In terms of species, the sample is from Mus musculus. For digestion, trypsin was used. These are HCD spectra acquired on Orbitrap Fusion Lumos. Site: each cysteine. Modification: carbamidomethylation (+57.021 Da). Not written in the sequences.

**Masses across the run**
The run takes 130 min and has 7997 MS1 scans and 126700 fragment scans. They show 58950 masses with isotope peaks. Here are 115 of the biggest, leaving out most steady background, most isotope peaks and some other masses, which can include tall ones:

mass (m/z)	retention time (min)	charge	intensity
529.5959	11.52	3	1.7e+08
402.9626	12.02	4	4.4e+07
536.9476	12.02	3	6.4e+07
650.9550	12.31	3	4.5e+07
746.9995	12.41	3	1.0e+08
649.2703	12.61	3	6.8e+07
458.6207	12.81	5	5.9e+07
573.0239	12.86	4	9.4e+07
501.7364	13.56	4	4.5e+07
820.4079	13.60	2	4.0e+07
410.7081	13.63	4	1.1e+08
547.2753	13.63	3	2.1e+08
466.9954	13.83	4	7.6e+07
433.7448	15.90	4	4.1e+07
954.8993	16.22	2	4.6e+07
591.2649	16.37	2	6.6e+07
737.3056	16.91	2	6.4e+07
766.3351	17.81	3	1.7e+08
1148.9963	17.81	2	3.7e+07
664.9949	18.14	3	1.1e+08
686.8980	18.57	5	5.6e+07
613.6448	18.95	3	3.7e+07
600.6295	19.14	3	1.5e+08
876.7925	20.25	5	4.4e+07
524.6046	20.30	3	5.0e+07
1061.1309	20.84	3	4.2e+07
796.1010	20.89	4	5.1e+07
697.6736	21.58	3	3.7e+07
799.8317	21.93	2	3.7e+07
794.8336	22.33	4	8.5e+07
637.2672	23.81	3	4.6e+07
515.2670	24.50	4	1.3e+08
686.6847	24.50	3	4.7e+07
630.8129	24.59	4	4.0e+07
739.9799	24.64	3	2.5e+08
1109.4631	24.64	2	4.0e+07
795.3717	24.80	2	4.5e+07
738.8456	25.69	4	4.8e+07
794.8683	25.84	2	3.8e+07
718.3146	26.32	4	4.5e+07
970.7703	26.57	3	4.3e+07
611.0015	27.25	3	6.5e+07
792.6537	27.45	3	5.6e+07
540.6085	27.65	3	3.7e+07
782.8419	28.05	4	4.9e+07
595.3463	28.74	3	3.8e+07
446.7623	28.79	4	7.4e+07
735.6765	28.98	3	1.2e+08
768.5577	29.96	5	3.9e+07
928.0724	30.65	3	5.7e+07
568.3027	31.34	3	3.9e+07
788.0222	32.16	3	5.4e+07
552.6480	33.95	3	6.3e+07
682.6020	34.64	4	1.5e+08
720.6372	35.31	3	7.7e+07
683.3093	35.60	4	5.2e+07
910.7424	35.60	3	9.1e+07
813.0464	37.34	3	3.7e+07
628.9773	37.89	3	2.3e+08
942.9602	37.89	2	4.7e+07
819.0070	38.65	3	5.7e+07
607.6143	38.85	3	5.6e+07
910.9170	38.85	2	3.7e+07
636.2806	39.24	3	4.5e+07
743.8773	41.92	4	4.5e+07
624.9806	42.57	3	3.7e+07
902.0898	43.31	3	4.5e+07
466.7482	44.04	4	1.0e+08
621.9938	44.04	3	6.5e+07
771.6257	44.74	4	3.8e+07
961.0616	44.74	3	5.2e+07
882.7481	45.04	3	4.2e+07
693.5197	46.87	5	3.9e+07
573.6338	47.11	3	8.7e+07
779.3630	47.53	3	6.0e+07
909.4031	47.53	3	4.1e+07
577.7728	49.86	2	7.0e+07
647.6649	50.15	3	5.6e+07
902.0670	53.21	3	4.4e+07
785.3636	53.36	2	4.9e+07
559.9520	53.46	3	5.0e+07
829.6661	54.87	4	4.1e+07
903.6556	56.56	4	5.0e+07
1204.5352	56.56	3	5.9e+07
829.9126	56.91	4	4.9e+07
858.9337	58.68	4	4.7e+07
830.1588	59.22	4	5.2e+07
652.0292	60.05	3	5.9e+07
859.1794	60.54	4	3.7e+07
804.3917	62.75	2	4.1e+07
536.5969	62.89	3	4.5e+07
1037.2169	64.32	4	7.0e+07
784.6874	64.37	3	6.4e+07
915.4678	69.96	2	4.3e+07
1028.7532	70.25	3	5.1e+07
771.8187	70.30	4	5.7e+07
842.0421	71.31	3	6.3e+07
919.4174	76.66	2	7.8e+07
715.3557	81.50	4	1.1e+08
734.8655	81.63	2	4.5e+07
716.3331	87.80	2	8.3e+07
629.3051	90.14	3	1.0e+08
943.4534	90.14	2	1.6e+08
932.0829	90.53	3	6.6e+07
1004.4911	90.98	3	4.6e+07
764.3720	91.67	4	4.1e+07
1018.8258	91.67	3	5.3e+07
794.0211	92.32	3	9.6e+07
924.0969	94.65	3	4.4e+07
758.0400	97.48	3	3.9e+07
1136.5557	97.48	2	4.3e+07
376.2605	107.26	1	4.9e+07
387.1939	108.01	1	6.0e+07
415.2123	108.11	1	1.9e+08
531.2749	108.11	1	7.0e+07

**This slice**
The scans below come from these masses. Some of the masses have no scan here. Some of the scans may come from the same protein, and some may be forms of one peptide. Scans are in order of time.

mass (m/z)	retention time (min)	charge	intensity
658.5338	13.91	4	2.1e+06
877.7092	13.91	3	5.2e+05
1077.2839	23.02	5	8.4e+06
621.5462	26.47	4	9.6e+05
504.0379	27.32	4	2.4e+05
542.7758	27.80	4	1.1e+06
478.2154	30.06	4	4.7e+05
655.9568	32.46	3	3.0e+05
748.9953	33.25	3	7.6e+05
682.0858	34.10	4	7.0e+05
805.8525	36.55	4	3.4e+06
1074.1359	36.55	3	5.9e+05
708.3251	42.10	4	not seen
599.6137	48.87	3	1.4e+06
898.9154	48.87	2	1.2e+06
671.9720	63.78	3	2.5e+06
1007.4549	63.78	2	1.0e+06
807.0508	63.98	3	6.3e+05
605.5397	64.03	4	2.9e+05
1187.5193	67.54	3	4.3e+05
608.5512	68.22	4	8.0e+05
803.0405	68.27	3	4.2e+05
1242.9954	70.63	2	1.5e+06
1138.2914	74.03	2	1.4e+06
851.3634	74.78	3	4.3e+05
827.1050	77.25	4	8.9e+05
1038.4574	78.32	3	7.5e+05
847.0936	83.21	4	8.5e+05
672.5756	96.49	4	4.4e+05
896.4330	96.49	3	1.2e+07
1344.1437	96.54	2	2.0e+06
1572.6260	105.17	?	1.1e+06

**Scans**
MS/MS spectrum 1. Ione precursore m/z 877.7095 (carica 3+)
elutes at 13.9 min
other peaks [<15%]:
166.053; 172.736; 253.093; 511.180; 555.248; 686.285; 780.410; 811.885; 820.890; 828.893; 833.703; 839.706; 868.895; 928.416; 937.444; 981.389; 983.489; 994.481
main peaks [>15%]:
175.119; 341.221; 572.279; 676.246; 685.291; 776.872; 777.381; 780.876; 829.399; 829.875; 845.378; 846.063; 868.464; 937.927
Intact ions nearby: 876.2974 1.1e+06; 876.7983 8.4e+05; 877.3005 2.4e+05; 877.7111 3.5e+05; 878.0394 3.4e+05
Candidates, best first:
1) GGSSEELHDS(ph)PRDNSDPAKPGNER [fairly confident, 85%]
Fragment annotation: 175.119 -> y1, 555.248 -> y5-17, 572.279 -> y5, 685.291 -> internal PRDNSD, 776.872 -> y14(2+), 868.464 -> y8, 868.895 -> y16-98(2+), 981.389 -> b10-98, 983.489 -> y9

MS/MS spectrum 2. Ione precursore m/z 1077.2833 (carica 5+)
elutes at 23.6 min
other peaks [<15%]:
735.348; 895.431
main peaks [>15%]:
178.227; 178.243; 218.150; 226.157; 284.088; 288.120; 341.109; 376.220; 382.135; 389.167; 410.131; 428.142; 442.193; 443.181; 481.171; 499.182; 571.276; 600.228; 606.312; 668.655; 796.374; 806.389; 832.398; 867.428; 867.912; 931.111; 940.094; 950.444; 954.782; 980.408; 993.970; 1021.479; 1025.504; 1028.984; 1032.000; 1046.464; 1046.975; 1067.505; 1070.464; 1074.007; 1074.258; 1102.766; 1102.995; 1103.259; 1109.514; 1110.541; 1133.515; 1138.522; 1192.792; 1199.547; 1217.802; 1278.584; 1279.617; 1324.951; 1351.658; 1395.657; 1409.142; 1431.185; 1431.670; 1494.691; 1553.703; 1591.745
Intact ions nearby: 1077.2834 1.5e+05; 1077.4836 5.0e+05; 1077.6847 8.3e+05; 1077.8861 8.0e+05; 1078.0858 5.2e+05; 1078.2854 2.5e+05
Candidates, best first: not identified

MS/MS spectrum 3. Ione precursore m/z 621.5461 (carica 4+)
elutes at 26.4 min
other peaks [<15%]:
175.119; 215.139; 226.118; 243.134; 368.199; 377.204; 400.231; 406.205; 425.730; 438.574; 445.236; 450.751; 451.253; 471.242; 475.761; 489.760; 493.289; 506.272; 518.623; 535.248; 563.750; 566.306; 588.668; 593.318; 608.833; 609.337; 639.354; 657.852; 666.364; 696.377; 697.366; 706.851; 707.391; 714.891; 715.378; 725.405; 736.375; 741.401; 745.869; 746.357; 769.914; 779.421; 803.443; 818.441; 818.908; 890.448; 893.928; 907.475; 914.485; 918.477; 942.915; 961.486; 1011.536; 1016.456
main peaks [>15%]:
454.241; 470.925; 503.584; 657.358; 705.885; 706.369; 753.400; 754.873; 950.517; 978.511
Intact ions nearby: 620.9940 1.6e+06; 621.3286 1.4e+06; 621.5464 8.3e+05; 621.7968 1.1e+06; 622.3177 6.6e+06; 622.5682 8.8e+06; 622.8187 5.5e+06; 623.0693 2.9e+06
Candidates, best first:
1) LEEVKPVVEVHHQS(ph)EQESSGR [fairly confident, 90%]
Fragment annotation: 175.119 -> y1, 215.139 -> a2, 243.134 -> b2, 406.205 -> y4, 471.242 -> b4, 535.248 -> y5, 563.750 -> y10-98(2+), 893.928 -> y16-98(2+), 942.915 -> y16(2+)

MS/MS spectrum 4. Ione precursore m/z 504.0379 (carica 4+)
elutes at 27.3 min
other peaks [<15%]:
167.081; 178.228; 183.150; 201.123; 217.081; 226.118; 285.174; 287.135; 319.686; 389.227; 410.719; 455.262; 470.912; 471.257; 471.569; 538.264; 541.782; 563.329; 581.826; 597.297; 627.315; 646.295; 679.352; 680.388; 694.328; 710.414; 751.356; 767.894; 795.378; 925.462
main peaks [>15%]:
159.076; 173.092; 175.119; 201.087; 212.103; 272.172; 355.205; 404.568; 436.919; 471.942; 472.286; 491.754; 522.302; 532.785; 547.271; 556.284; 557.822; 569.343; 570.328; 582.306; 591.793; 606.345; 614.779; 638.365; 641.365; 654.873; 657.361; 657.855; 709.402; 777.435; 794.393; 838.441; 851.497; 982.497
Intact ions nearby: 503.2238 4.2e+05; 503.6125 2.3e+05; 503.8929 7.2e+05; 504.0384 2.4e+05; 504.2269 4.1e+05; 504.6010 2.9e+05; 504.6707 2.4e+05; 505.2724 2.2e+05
Candidates, best first:
1) KAGLAEAPLVTGQPGPGHGKK [fairly confident, 90%]
Fragment annotation: 389.227 -> y8(2+), 570.328 -> b6, 581.826 -> y12(2+), 606.345 -> y6-17, 638.365 -> y13(2+), 641.365 -> b7, 680.388 -> y7, 777.435 -> y8, 851.497 -> b9

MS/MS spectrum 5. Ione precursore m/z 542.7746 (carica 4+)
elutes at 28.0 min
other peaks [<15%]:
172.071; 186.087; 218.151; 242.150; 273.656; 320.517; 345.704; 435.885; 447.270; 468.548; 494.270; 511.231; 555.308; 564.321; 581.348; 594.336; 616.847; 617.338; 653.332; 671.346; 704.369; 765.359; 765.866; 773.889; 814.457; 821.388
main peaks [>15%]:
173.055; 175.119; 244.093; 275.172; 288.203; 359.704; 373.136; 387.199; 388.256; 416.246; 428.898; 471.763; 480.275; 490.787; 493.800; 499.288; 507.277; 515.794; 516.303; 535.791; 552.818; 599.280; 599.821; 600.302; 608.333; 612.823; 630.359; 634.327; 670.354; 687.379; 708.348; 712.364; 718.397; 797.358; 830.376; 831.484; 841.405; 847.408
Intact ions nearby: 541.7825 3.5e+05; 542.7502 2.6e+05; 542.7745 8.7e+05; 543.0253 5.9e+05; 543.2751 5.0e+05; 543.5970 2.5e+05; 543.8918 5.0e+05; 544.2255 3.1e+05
Candidates, best first: not identified
Seems to contain ions of: DGAELPDPDR/2 at m/z 542.75, with 173.055 -> b2, 175.119 -> y1, 244.093 -> b3, 373.136 -> b4, 387.199 -> y3, 599.280 -> y5, 712.364 -> y6, 841.405 -> y7

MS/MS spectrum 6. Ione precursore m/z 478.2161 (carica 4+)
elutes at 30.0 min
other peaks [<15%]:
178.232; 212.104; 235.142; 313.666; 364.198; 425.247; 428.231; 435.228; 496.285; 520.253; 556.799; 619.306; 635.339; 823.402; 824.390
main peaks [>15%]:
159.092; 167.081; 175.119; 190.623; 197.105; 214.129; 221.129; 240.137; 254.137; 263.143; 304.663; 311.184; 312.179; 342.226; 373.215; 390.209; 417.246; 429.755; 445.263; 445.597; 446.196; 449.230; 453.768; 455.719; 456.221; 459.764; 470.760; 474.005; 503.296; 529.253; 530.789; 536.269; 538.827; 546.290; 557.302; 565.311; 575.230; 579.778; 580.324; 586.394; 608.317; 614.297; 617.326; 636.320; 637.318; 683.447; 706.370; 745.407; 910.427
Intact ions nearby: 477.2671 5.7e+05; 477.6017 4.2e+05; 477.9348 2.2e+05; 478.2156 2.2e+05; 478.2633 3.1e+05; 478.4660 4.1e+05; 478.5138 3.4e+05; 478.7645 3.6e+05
Candidates, best first:
1) RTES(ph)PTTFSWTSHHR [fairly confident, 85%]
2) RT(ph)ESPTTFSWTSHHR [doubtful, 15%]
Positional isomers that this scan does not fully resolve.
Fragment annotation for the first candidate: 159.092 -> imm. W, 175.119 -> y1, 312.179 -> y2, 455.719 -> y7(2+), 456.221 -> b4-98, 520.253 -> y8-18(2+), 529.253 -> y8(2+), 536.269 -> y4, 579.778 -> y9(2+), 619.306 -> y5-18, 637.318 -> y5, 823.402 -> y6, 910.427 -> y7

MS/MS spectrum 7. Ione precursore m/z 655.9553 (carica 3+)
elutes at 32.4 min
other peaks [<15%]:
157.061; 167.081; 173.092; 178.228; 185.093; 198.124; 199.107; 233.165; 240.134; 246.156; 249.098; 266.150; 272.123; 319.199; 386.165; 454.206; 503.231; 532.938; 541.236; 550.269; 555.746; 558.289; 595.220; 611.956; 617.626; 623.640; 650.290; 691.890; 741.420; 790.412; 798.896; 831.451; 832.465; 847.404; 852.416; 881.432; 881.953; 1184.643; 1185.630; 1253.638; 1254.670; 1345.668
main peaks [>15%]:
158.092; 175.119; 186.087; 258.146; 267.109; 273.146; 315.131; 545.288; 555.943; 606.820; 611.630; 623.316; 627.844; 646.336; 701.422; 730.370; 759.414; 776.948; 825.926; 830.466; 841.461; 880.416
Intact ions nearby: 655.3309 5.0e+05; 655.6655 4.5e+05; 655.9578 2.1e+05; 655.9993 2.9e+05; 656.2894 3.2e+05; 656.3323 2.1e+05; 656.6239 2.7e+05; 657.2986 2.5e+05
Candidates, best first:
1) DS(ph)SHERAESQLTPCIR [tentative, 45%]
2) DSS(ph)HERAESQLTPCIR [tentative, 40%]
Positional isomers that this scan does not fully resolve.
Fragment annotation for the first candidate: 158.092 -> y1-17, 175.119 -> y1, 273.146 -> y4(2+), 532.938 -> y13(3+), 545.288 -> y4, 595.220 -> b10-18(2+), 646.336 -> y5, 650.290 -> parent-17(3+), 730.370 -> y12(2+), 741.420 -> y6-18, 759.414 -> y6, 798.896 -> y13(2+)

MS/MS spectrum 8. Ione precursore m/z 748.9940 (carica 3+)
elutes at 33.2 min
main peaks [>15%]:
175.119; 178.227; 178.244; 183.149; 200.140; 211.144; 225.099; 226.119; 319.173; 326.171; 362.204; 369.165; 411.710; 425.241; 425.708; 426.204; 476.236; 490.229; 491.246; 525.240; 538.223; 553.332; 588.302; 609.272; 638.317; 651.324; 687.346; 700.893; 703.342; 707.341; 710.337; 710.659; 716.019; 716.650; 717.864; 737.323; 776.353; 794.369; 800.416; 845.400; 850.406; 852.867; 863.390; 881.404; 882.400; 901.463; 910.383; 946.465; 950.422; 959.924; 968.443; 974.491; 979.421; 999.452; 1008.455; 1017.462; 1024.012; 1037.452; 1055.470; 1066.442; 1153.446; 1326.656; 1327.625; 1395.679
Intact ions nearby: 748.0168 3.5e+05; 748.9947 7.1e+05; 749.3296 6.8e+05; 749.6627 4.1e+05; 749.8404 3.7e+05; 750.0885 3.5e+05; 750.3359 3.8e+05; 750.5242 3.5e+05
Candidates, best first:
1) IPDSTHAQLESSSSS(ph)FESQK [leaning, 75%]
2) IPDSTHAQLESSSS(ph)SFESQK [doubtful, 20%]
3) IPDSTHAQLESSS(ph)SSFESQK [doubtful, 5%]
Positional isomers that this scan does not fully resolve.
Fragment annotation for the first candidate: 183.149 -> a2, 211.144 -> b2, 326.171 -> b3, 362.204 -> y3, 425.708 -> b8(2+), 491.246 -> y4, 538.223 -> internal PDSTH, 638.317 -> y5, 707.341 -> y6-98, 794.369 -> y7-98, 850.406 -> b8, 881.404 -> y8-98, 946.465 -> b9-17, 1017.462 -> y19-98(2+), 1055.470 -> y10-98, 1066.442 -> y19(2+), 1153.446 -> y10

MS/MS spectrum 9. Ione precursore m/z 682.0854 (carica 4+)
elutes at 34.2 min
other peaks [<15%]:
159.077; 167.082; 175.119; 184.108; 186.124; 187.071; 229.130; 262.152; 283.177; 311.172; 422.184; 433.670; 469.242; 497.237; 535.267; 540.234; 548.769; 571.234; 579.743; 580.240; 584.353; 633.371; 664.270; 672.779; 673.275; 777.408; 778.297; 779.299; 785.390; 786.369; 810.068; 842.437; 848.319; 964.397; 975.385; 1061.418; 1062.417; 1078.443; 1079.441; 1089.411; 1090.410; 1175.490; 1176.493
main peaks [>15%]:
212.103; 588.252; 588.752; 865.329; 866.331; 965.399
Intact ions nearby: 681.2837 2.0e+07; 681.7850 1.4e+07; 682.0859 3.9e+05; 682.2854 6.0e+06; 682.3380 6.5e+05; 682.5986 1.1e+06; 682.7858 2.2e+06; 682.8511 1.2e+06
Candidates, best first:
1) QQSLSKEGSIGGSGGSGGGGGGGLKPS(ph)ITK [doubtful, 15%]
2) QQSLSKEGSIGGSGGSGGGGGGGLKPSIT(ph)K [doubtful, 10%]
3) QQSLSKEGSIGGSGGS(ph)GGGGGGGLKPSITK [doubtful, 10%]
4) QQSLSKEGSIGGS(ph)GGSGGGGGGGLKPSITK [doubtful, 10%]
Positional isomers that this scan does not fully resolve.
Fragment annotation for the first candidate: 229.130 -> a2, 785.390 -> y20-98(2+)

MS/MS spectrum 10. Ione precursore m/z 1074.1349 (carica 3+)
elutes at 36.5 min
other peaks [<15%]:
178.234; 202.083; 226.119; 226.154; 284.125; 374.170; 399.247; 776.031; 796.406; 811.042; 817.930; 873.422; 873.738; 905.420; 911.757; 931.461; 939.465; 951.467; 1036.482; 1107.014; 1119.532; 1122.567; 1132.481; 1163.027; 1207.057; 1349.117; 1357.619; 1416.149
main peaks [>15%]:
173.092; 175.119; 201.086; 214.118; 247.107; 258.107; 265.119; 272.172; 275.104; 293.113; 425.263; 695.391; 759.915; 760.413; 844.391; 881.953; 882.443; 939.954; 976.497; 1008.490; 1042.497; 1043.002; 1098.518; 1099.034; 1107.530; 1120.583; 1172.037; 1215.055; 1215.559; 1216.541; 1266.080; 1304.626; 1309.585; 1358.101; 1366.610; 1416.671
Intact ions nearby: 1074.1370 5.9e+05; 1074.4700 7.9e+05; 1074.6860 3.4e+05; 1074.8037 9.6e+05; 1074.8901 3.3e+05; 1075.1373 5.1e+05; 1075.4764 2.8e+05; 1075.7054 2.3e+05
Candidates, best first:
1) EYVNSTSEES(ph)HDEDEIRPVQQQDLHR [fairly confident, 95%]
Fragment annotation: 175.119 -> y1, 265.119 -> a2, 275.104 -> b2-18, 293.113 -> b2, 374.170 -> b3-18, 425.263 -> y3, 695.391 -> y11(2+), 759.915 -> y12(2+), 760.413 -> y12(2+) 13C, 796.406 -> y6, 873.422 -> y14-17(2+), 881.953 -> y14(2+), 939.465 -> y15(2+), 1042.497 -> y17-98(2+), 1043.002 -> y17-98(2+) 13C, 1107.014 -> y18-98(2+), 1120.583 -> y9, 1215.055 -> y20-98(2+), 1358.101 -> y22(2+)

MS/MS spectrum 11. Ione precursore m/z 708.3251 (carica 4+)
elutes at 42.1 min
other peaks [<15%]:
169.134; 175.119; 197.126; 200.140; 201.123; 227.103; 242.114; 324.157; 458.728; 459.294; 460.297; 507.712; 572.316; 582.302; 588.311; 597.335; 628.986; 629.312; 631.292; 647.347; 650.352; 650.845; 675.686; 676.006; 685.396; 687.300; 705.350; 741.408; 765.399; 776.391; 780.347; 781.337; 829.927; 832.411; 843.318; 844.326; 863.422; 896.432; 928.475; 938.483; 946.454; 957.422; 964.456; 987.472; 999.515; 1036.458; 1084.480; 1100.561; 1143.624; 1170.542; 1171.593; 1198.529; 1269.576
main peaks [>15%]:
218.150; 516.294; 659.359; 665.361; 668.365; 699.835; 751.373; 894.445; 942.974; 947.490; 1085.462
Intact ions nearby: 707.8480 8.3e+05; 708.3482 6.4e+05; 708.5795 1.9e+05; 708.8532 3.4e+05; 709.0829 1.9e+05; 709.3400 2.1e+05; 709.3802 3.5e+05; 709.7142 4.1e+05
Candidates, best first: unknown

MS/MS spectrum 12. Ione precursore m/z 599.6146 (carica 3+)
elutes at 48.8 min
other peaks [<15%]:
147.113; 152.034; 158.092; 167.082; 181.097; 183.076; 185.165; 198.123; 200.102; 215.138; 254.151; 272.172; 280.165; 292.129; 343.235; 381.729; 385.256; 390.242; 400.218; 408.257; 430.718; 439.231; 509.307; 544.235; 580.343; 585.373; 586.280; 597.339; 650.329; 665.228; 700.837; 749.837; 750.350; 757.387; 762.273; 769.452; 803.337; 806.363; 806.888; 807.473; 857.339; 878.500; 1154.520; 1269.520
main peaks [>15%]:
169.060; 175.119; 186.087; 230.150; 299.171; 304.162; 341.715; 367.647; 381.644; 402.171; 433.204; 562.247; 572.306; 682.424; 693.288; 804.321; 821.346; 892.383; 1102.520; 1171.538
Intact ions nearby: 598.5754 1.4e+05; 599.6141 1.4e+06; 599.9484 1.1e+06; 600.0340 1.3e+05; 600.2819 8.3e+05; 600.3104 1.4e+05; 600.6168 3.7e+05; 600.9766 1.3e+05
Candidates, best first:
1) GQLTKS(ph)PLAQMEEER [confident, 99%]
Fragment annotation: 158.092 -> a2, 169.060 -> b2-17, 175.119 -> y1, 186.087 -> b2, 200.102 -> internal AQ, 215.138 -> internal LT, 230.150 -> internal TK, 299.171 -> b3, 304.162 -> y2, 343.235 -> internal LTK, 400.218 -> b4, 402.171 -> y6-18(2+), 433.204 -> y3, 544.235 -> y4-18, 562.247 -> y4, 586.280 -> y10-98(2+), 597.339 -> b6-98, 693.288 -> y5, 749.837 -> y12(2+), 757.387 -> y13-98(2+), 803.337 -> y6-18, 804.321 -> y6-17, 807.473 -> b8-98, 821.346 -> y6, 892.383 -> y7, 1102.520 -> y9, 1171.538 -> y10-98, 1269.520 -> y10

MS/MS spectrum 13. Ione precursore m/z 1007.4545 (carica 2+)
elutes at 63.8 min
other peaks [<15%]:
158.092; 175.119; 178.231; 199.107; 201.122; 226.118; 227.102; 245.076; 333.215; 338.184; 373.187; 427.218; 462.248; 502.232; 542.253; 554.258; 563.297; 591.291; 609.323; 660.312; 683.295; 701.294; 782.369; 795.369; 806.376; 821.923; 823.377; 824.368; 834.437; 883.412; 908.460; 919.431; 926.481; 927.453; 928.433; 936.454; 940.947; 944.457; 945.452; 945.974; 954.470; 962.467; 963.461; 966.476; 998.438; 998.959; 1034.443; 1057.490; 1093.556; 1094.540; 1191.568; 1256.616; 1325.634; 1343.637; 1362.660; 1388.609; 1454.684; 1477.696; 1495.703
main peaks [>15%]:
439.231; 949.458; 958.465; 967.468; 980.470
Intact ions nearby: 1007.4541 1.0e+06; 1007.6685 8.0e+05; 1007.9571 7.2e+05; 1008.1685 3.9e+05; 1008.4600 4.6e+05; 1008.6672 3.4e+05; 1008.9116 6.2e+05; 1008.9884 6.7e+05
Candidates, best first:
1) GTFRES(ph)YIPTVEDTYR [confident, 99%]
Fragment annotation: 158.092 -> y1-17, 175.119 -> y1, 199.107 -> internal PT, 201.122 -> internal TV, 245.076 -> internal ED, 338.184 -> y2, 427.218 -> internal PTVE, 439.231 -> y3, 462.248 -> b4, 554.258 -> y4, 563.297 -> a5, 591.291 -> b5, 660.312 -> b6-98, 683.295 -> y5, 782.369 -> y6, 823.377 -> b7-98, 883.412 -> y7, 928.433 -> y14(2+), 936.454 -> b8-98, 958.465 -> parent-98(2+), 962.467 -> y8-18, 980.470 -> y8, 998.438 -> parent-18(2+), 1034.443 -> b8, 1093.556 -> y9, 1256.616 -> y10, 1325.634 -> y11-98, 1362.660 -> b12-98, 1454.684 -> y12-98, 1477.696 -> b13-98

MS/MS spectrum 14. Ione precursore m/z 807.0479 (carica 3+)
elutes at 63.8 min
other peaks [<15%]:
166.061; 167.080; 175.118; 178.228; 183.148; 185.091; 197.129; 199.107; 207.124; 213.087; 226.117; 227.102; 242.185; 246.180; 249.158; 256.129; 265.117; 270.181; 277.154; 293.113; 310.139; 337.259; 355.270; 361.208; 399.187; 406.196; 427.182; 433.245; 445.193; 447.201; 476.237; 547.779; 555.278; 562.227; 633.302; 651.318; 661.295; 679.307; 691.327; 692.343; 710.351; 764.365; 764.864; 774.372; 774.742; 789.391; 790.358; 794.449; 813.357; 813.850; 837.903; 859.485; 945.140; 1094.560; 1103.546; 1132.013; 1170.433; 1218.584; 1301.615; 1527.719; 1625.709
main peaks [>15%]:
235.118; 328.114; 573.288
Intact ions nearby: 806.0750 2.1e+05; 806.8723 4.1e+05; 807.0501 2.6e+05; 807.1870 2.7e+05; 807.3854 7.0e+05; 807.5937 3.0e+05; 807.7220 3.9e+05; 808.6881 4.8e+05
Candidates, best first:
1) IKIYEFPET(ph)DDEEENKLVK [confident, 99%]
Fragment annotation: 242.185 -> b2, 246.180 -> y2, 337.259 -> b3-18, 355.270 -> b3, 651.318 -> y11-98(2+), 764.365 -> y13-98(2+), 764.864 -> y13-98(2+) 13C, 794.449 -> b6, 813.357 -> y13(2+), 837.903 -> y14-98(2+), 859.485 -> y7, 1103.546 -> y9, 1218.584 -> y10, 1301.615 -> y11-98, 1527.719 -> y13-98, 1625.709 -> y13

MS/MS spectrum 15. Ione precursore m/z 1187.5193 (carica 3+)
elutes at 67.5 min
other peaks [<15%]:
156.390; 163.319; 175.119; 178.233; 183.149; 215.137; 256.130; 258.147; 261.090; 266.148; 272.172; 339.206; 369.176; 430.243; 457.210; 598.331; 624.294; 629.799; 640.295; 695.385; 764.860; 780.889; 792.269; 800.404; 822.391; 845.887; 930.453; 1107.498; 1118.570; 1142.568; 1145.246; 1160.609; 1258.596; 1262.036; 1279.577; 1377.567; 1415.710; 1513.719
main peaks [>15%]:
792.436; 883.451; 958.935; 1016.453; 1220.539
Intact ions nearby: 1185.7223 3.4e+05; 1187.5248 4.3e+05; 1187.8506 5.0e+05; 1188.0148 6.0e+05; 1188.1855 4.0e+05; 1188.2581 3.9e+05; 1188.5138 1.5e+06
Candidates, best first:
1) KGTTPSDLT(ph)PDDS(ph)PLQSFPASPTST(ph)PPPAPASR [tentative, 40%]
2) KGTTPSDLT(ph)PDDS(ph)PLQSFPASPTS(ph)TPPPAPASR [doubtful, 20%]
3) KGTTPSDLT(ph)PDDS(ph)PLQSFPASPT(ph)STPPPAPASR [doubtful, 15%]
4) KGTT(ph)PSDLTPDDS(ph)PLQSFPASPT(ph)STPPPAPASR [doubtful, 5%]
Positional isomers that this scan does not fully resolve.
Fragment annotation for the first candidate: 175.119 -> y1, 256.130 -> internal PAS, 339.206 -> internal PLQ, 430.243 -> y4, 598.331 -> y6, 629.799 -> y12(2+), 695.385 -> y7, 792.436 -> y8, 800.404 -> b8, 822.391 -> y16-17(2+), 883.451 -> b9-98, 1160.609 -> y12-98, 1258.596 -> y12, 1377.567 -> b13-98, 1415.710 -> y15-98, 1513.719 -> y15

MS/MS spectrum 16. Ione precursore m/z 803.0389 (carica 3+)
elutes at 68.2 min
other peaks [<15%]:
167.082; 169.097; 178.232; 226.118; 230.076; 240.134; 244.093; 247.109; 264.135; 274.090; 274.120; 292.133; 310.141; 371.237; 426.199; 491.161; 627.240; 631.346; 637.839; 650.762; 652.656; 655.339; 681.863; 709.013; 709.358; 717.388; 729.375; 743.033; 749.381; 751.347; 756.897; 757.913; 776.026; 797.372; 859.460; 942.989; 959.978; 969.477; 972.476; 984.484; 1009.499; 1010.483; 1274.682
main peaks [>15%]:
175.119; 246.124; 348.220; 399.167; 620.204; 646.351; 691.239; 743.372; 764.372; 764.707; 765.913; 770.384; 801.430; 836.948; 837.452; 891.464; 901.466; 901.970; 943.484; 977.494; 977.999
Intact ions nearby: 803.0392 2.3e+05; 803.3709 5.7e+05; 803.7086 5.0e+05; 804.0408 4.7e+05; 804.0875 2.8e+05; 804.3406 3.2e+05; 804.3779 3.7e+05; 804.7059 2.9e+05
Candidates, best first:
1) QYS(ph)M(ox)EAAPAAPFRPSQGFLSR [confident, 98%]
Fragment annotation: 175.119 -> y1, 240.134 -> internal AAP, 264.135 -> a2, 274.120 -> b2-18, 292.133 -> b2, 637.839 -> y11-17(2+), 646.351 -> y11(2+), 681.863 -> y12(2+), 717.388 -> y13(2+), 756.897 -> y14-18(2+), 765.913 -> y14(2+), 770.384 -> parent-98(3+), 797.372 -> parent-17(3+), 801.430 -> y15(2+), 836.948 -> y16(2+), 837.452 -> y16(2+) 13C, 891.464 -> y8, 901.466 -> y17(2+), 901.970 -> y17(2+) 13C, 1009.499 -> y19-98(2+), 1274.682 -> y11-17

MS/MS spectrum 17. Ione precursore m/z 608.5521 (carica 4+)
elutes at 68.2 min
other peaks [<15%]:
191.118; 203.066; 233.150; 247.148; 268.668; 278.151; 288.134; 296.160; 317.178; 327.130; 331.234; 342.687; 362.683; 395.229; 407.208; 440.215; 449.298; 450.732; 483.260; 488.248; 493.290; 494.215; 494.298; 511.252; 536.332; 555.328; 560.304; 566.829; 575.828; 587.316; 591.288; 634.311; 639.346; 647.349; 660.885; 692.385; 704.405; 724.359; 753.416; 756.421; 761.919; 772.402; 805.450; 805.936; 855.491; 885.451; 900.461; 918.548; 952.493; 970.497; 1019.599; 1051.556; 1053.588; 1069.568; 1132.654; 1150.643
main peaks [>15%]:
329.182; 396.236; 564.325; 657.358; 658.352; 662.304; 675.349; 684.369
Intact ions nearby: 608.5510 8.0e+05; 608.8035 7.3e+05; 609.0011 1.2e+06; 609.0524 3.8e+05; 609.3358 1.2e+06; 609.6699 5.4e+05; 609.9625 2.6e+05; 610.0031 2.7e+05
Candidates, best first:
1) RGLS(ph)PACSDSSTLTLIHSALHK [confident, 99%]
Fragment annotation: 247.148 -> b5-98(2+), 362.683 -> b7-98(2+), 396.236 -> b4-98, 493.290 -> b5-98, 494.215 -> b4, 555.328 -> y5, 564.325 -> b6-98, 634.311 -> a6, 660.885 -> y12(2+), 662.304 -> b6, 692.385 -> y6, 704.405 -> y13(2+), 724.359 -> b7-98, 761.919 -> y14(2+), 885.451 -> y16(2+), 918.548 -> y8, 1019.599 -> y9

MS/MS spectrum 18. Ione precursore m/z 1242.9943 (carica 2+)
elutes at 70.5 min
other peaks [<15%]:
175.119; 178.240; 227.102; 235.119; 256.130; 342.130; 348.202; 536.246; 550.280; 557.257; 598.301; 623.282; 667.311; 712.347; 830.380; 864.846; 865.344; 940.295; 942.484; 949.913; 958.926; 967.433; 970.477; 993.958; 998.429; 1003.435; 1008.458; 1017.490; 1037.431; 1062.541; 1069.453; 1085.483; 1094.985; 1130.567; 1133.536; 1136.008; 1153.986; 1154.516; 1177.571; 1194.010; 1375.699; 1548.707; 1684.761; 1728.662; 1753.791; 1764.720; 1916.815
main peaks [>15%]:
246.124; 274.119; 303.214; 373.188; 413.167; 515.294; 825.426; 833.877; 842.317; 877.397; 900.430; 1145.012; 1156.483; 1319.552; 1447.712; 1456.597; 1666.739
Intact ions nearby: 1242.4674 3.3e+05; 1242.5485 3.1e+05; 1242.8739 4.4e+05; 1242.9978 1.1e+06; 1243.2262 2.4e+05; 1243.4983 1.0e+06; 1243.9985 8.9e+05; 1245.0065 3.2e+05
Candidates, best first:
1) SWVYSPLHYSARPAS(ph)DGES(ph)DT [leaning, 80%]
Fragment annotation: 246.124 -> a2, 274.119 -> b2, 348.202 -> internal PLH, 373.188 -> b3, 536.246 -> b4, 598.301 -> internal PLHYS, 623.282 -> b5, 900.430 -> b16-98(2+), 940.295 -> y9-98, 942.484 -> a8, 970.477 -> b8, 1133.536 -> b9, 1194.010 -> parent-98(2+), 1447.712 -> b12, 1764.720 -> y16-98

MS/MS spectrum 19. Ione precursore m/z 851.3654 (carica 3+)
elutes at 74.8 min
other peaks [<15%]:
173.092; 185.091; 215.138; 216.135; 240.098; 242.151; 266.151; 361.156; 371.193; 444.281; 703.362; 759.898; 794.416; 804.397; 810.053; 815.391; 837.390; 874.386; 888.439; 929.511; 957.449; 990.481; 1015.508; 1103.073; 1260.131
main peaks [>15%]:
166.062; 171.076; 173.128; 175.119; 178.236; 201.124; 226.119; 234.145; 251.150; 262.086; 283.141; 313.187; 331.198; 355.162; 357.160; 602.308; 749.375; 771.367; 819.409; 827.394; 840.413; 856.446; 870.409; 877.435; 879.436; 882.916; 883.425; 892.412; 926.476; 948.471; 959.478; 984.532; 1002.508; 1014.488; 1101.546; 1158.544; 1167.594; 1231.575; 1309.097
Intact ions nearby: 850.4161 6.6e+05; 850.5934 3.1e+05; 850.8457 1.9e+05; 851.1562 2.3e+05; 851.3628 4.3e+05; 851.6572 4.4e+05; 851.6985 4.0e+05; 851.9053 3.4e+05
Candidates, best first:
1) SICTLQIT(ph)DT(ph)TGSHQFPAMQR [doubtful, 20%]
2) SICTLQIT(ph)DTT(ph)GSHQFPAMQR [doubtful, 20%]
3) SICTLQITDT(ph)T(ph)GSHQFPAMQR [doubtful, 15%]
4) SICT(ph)LQIT(ph)DTTGSHQFPAMQR [doubtful, 15%]
Positional isomers that this scan does not fully resolve.
Fragment annotation for the first candidate: 173.128 -> a2, 175.119 -> y1, 201.124 -> b2, 361.156 -> b3, 602.308 -> y5, 749.375 -> y6, 877.435 -> y7, 1014.488 -> y8, 1101.546 -> y9, 1158.544 -> y10

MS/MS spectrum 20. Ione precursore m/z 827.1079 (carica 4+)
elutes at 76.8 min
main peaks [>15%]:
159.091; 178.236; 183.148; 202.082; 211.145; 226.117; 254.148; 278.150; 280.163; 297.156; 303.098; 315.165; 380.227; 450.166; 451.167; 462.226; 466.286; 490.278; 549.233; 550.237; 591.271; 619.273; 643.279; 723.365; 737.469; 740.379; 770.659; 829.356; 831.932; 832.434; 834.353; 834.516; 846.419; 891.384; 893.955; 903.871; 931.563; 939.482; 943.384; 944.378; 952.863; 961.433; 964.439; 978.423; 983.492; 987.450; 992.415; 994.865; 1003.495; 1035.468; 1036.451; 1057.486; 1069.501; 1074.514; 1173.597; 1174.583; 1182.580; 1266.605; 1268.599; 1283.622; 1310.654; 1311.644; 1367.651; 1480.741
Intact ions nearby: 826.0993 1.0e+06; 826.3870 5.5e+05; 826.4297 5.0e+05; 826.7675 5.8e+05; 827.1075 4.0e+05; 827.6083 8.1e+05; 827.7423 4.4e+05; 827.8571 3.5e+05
Candidates, best first:
1) HFTEQWYPVT(ph)LPTGSGGSGGMGSGGGGGSGGGSGGK [tentative, 40%]
2) HFTEQWYPVTLPTGS(ph)GGSGGMGSGGGGGSGGGSGGK [doubtful, 5%]
Positional isomers that this scan does not fully resolve.
Fragment annotation for the first candidate: 159.091 -> imm. W, 462.226 -> y6, 643.279 -> b5, 829.356 -> b6, 891.384 -> y13, 964.439 -> b18-98(2+), 978.423 -> y14, 992.415 -> b7

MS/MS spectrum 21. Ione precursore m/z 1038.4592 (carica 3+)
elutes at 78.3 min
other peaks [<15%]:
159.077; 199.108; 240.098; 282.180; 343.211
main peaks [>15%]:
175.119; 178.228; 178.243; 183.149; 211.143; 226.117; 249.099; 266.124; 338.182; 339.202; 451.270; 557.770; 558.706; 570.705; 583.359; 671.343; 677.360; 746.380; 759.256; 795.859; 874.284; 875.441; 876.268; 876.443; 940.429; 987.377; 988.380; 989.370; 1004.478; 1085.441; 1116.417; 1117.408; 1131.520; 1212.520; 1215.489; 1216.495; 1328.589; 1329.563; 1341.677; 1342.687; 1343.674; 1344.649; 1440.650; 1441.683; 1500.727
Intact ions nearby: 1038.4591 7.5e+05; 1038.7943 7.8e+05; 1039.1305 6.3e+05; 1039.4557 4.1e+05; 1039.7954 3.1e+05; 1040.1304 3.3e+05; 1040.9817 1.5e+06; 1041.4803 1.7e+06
Candidates, best first:
1) HQMSCDDIEVLSTGTPLQQES(ph)PELYR [confident, 99%]
Fragment annotation: 159.077 -> internal TG, 175.119 -> y1, 183.149 -> internal PL-28, 199.108 -> internal TP, 211.143 -> internal PL, 249.099 -> b2-17, 266.124 -> b2, 338.182 -> y2, 339.202 -> internal PLQ, 451.270 -> y3, 558.706 -> b9(2+), 671.343 -> y11-98(2+), 677.360 -> y5, 746.380 -> y6-98, 759.256 -> b6, 874.284 -> b7, 875.441 -> y7-98, 876.443 -> y7-98 13C, 987.377 -> b8, 988.380 -> b8 13C, 1116.417 -> b9, 1215.489 -> b10, 1216.495 -> b10 13C, 1341.677 -> y11-98, 1342.687 -> y11-98 13C

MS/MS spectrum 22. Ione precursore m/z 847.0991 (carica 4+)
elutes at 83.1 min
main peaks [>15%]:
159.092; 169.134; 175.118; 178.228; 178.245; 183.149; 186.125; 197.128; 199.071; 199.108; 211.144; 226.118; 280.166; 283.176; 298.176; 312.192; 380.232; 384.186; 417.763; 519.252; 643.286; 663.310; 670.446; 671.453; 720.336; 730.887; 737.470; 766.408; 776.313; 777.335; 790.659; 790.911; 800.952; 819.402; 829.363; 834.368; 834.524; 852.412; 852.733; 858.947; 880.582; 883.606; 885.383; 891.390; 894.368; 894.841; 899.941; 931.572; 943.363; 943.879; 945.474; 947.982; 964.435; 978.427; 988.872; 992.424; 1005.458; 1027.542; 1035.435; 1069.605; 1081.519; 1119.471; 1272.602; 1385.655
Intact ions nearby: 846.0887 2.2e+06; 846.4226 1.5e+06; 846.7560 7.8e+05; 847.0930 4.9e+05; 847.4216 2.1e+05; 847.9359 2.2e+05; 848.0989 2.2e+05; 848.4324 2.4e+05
Candidates, best first:
1) HFTEQWYPVTLPTGS(ph)GGS(ph)GGMGSGGGGGSGGGSGGK [doubtful, 20%]
2) HFTEQWYPVT(ph)LPTGS(ph)GGSGGMGSGGGGGSGGGSGGK [doubtful, 15%]
3) HFTEQWYPVT(ph)LPTGSGGS(ph)GGMGSGGGGGSGGGSGGK [doubtful, 15%]
4) HFTEQWYPVTLPT(ph)GS(ph)GGSGGMGSGGGGGSGGGSGGK [doubtful, 10%]
Positional isomers that this scan does not fully resolve.
Fragment annotation for the first candidate: 159.092 -> imm. W, 186.125 -> y2-18, 280.166 -> internal PVT-18, 298.176 -> internal PVT, 312.192 -> internal TLP, 519.252 -> y7, 643.286 -> b5, 663.310 -> y9, 720.336 -> y10, 777.335 -> y11, 829.363 -> b6, 834.368 -> y12, 891.390 -> y13, 894.841 -> y24-98(2+), 943.363 -> y25-98(2+), 964.435 -> a7, 978.427 -> y14, 992.424 -> b7, 1035.435 -> y15, 1385.655 -> b11-17

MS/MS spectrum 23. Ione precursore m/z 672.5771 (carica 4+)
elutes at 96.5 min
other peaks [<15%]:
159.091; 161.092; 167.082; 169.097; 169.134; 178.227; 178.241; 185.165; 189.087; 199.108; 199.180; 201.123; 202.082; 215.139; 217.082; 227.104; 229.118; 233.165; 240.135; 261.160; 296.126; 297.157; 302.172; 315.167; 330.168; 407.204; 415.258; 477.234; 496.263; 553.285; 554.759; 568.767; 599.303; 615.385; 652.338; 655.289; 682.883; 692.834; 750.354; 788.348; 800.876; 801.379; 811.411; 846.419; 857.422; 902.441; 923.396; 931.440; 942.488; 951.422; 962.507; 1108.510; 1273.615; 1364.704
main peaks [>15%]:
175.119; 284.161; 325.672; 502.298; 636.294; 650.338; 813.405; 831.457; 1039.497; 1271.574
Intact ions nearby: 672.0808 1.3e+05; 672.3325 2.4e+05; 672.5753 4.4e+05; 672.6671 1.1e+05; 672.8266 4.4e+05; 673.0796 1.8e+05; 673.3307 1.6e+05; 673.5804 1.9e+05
Candidates, best first:
1) STLINSLFLTDLYS(ph)PEYPGPSHR [confident, 99%]
Fragment annotation: 161.092 -> a2, 175.119 -> y1, 189.087 -> b2, 199.108 -> internal PE-28, 201.123 -> internal SL, 202.082 -> internal NS, 215.139 -> internal TL, 217.082 -> internal TD, 227.104 -> internal PE, 229.118 -> internal DL, 233.165 -> internal LF-28, 261.160 -> internal LF, 284.161 -> b3-18, 297.157 -> internal INS-18, 302.172 -> b3, 315.167 -> internal INS, 325.672 -> y6(2+), 330.168 -> internal LTD, 407.204 -> y7(2+), 415.258 -> b4, 477.234 -> internal FLTD, 496.263 -> y4, 553.285 -> y5, 554.759 -> y10-98(2+), 599.303 -> b6-17, 636.294 -> y11-98(2+), 650.338 -> y6, 692.834 -> y12-98(2+), 750.354 -> y13-98(2+), 800.876 -> y14-98(2+), 801.379 -> y14-98(2+) 13C, 813.405 -> y7, 857.422 -> y15-98(2+), 1039.497 -> y9, 1108.510 -> y10-98, 1271.574 -> y11-98

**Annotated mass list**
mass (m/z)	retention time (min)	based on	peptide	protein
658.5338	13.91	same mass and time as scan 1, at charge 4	GGSSEELHDS(ph)PRDNSDPAKPGNER	Hdgfl2
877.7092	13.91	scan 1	GGSSEELHDS(ph)PRDNSDPAKPGNER	Hdgfl2
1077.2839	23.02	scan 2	not assigned	-
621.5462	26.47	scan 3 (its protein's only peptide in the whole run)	LEEVKPVVEVHHQS(ph)EQESSGR	Dst (rests on one peptide)
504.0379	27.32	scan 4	KAGLAEAPLVTGQPGPGHGKK	Pip5k1c
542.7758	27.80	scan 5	not assigned	-
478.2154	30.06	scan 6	RTES(ph)PTTFSWTSHHR (site uncertain)	Jph3
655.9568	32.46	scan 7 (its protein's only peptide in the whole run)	DS(ph)SHERAESQLTPCIR (site uncertain)	Btbd10 (rests on one peptide)
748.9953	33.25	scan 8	IPDSTHAQLESSSSS(ph)FESQK (site uncertain)	Rims2
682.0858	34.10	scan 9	QQSLSKEGSIGGSGGSGGGGGGGLKPS(ph)ITK (only a guess)	Syngap1, if the peptide is right
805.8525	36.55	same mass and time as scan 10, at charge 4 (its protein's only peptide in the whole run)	EYVNSTSEES(ph)HDEDEIRPVQQQDLHR	Atad1 (rests on one peptide)
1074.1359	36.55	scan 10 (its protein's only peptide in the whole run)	EYVNSTSEES(ph)HDEDEIRPVQQQDLHR	Atad1 (rests on one peptide)
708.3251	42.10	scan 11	not assigned	-
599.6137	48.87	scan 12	GQLTKS(ph)PLAQMEEER	Septin7
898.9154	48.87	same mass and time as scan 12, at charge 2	GQLTKS(ph)PLAQMEEER	Septin7
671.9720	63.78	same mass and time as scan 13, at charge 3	GTFRES(ph)YIPTVEDTYR	Diras2
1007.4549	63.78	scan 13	GTFRES(ph)YIPTVEDTYR	Diras2
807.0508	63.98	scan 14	IKIYEFPET(ph)DDEEENKLVK	Septin7
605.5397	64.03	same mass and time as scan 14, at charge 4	IKIYEFPET(ph)DDEEENKLVK	Septin7
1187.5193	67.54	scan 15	KGTTPSDLT(ph)PDDS(ph)PLQSFPASPTST(ph)PPPAPASR (site uncertain)	Jph3
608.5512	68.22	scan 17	RGLS(ph)PACSDSSTLTLIHSALHK	Crocc
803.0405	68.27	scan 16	QYS(ph)M(ox)EAAPAAPFRPSQGFLSR	Syngap1
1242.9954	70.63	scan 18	SWVYSPLHYSARPAS(ph)DGES(ph)DT (uncertain)	Pip5k1c, if the peptide is right
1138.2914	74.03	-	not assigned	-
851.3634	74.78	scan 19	SICTLQIT(ph)DT(ph)TGSHQFPAMQR (only a guess)	Diras2, if the peptide is right
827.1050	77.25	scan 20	HFTEQWYPVT(ph)LPTGSGGSGGMGSGGGGGSGGGSGGK (only a guess)	Syngap1, if the peptide is right
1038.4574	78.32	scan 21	HQMSCDDIEVLSTGTPLQQES(ph)PELYR	Jph3
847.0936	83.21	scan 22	HFTEQWYPVTLPTGS(ph)GGS(ph)GGMGSGGGGGSGGGSGGK (only a guess)	Syngap1, if the peptide is right
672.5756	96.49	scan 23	STLINSLFLTDLYS(ph)PEYPGPSHR	Septin7
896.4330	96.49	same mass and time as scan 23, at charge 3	STLINSLFLTDLYS(ph)PEYPGPSHR	Septin7
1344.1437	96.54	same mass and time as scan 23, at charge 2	STLINSLFLTDLYS(ph)PEYPGPSHR	Septin7
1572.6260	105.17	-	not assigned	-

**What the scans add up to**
- Scans 6, 15 and 21: 3 peptides of Junctophilin-3 (Jph3, Q9ET77). These scans cover residues 437-495 and 575-589 of its 744 residues.
- Scans 12, 14 and 23: 3 peptides of Septin-7 (Septin7, O55131). These scans cover residues 63-85, 219-237 and 328-342 of its 436 residues.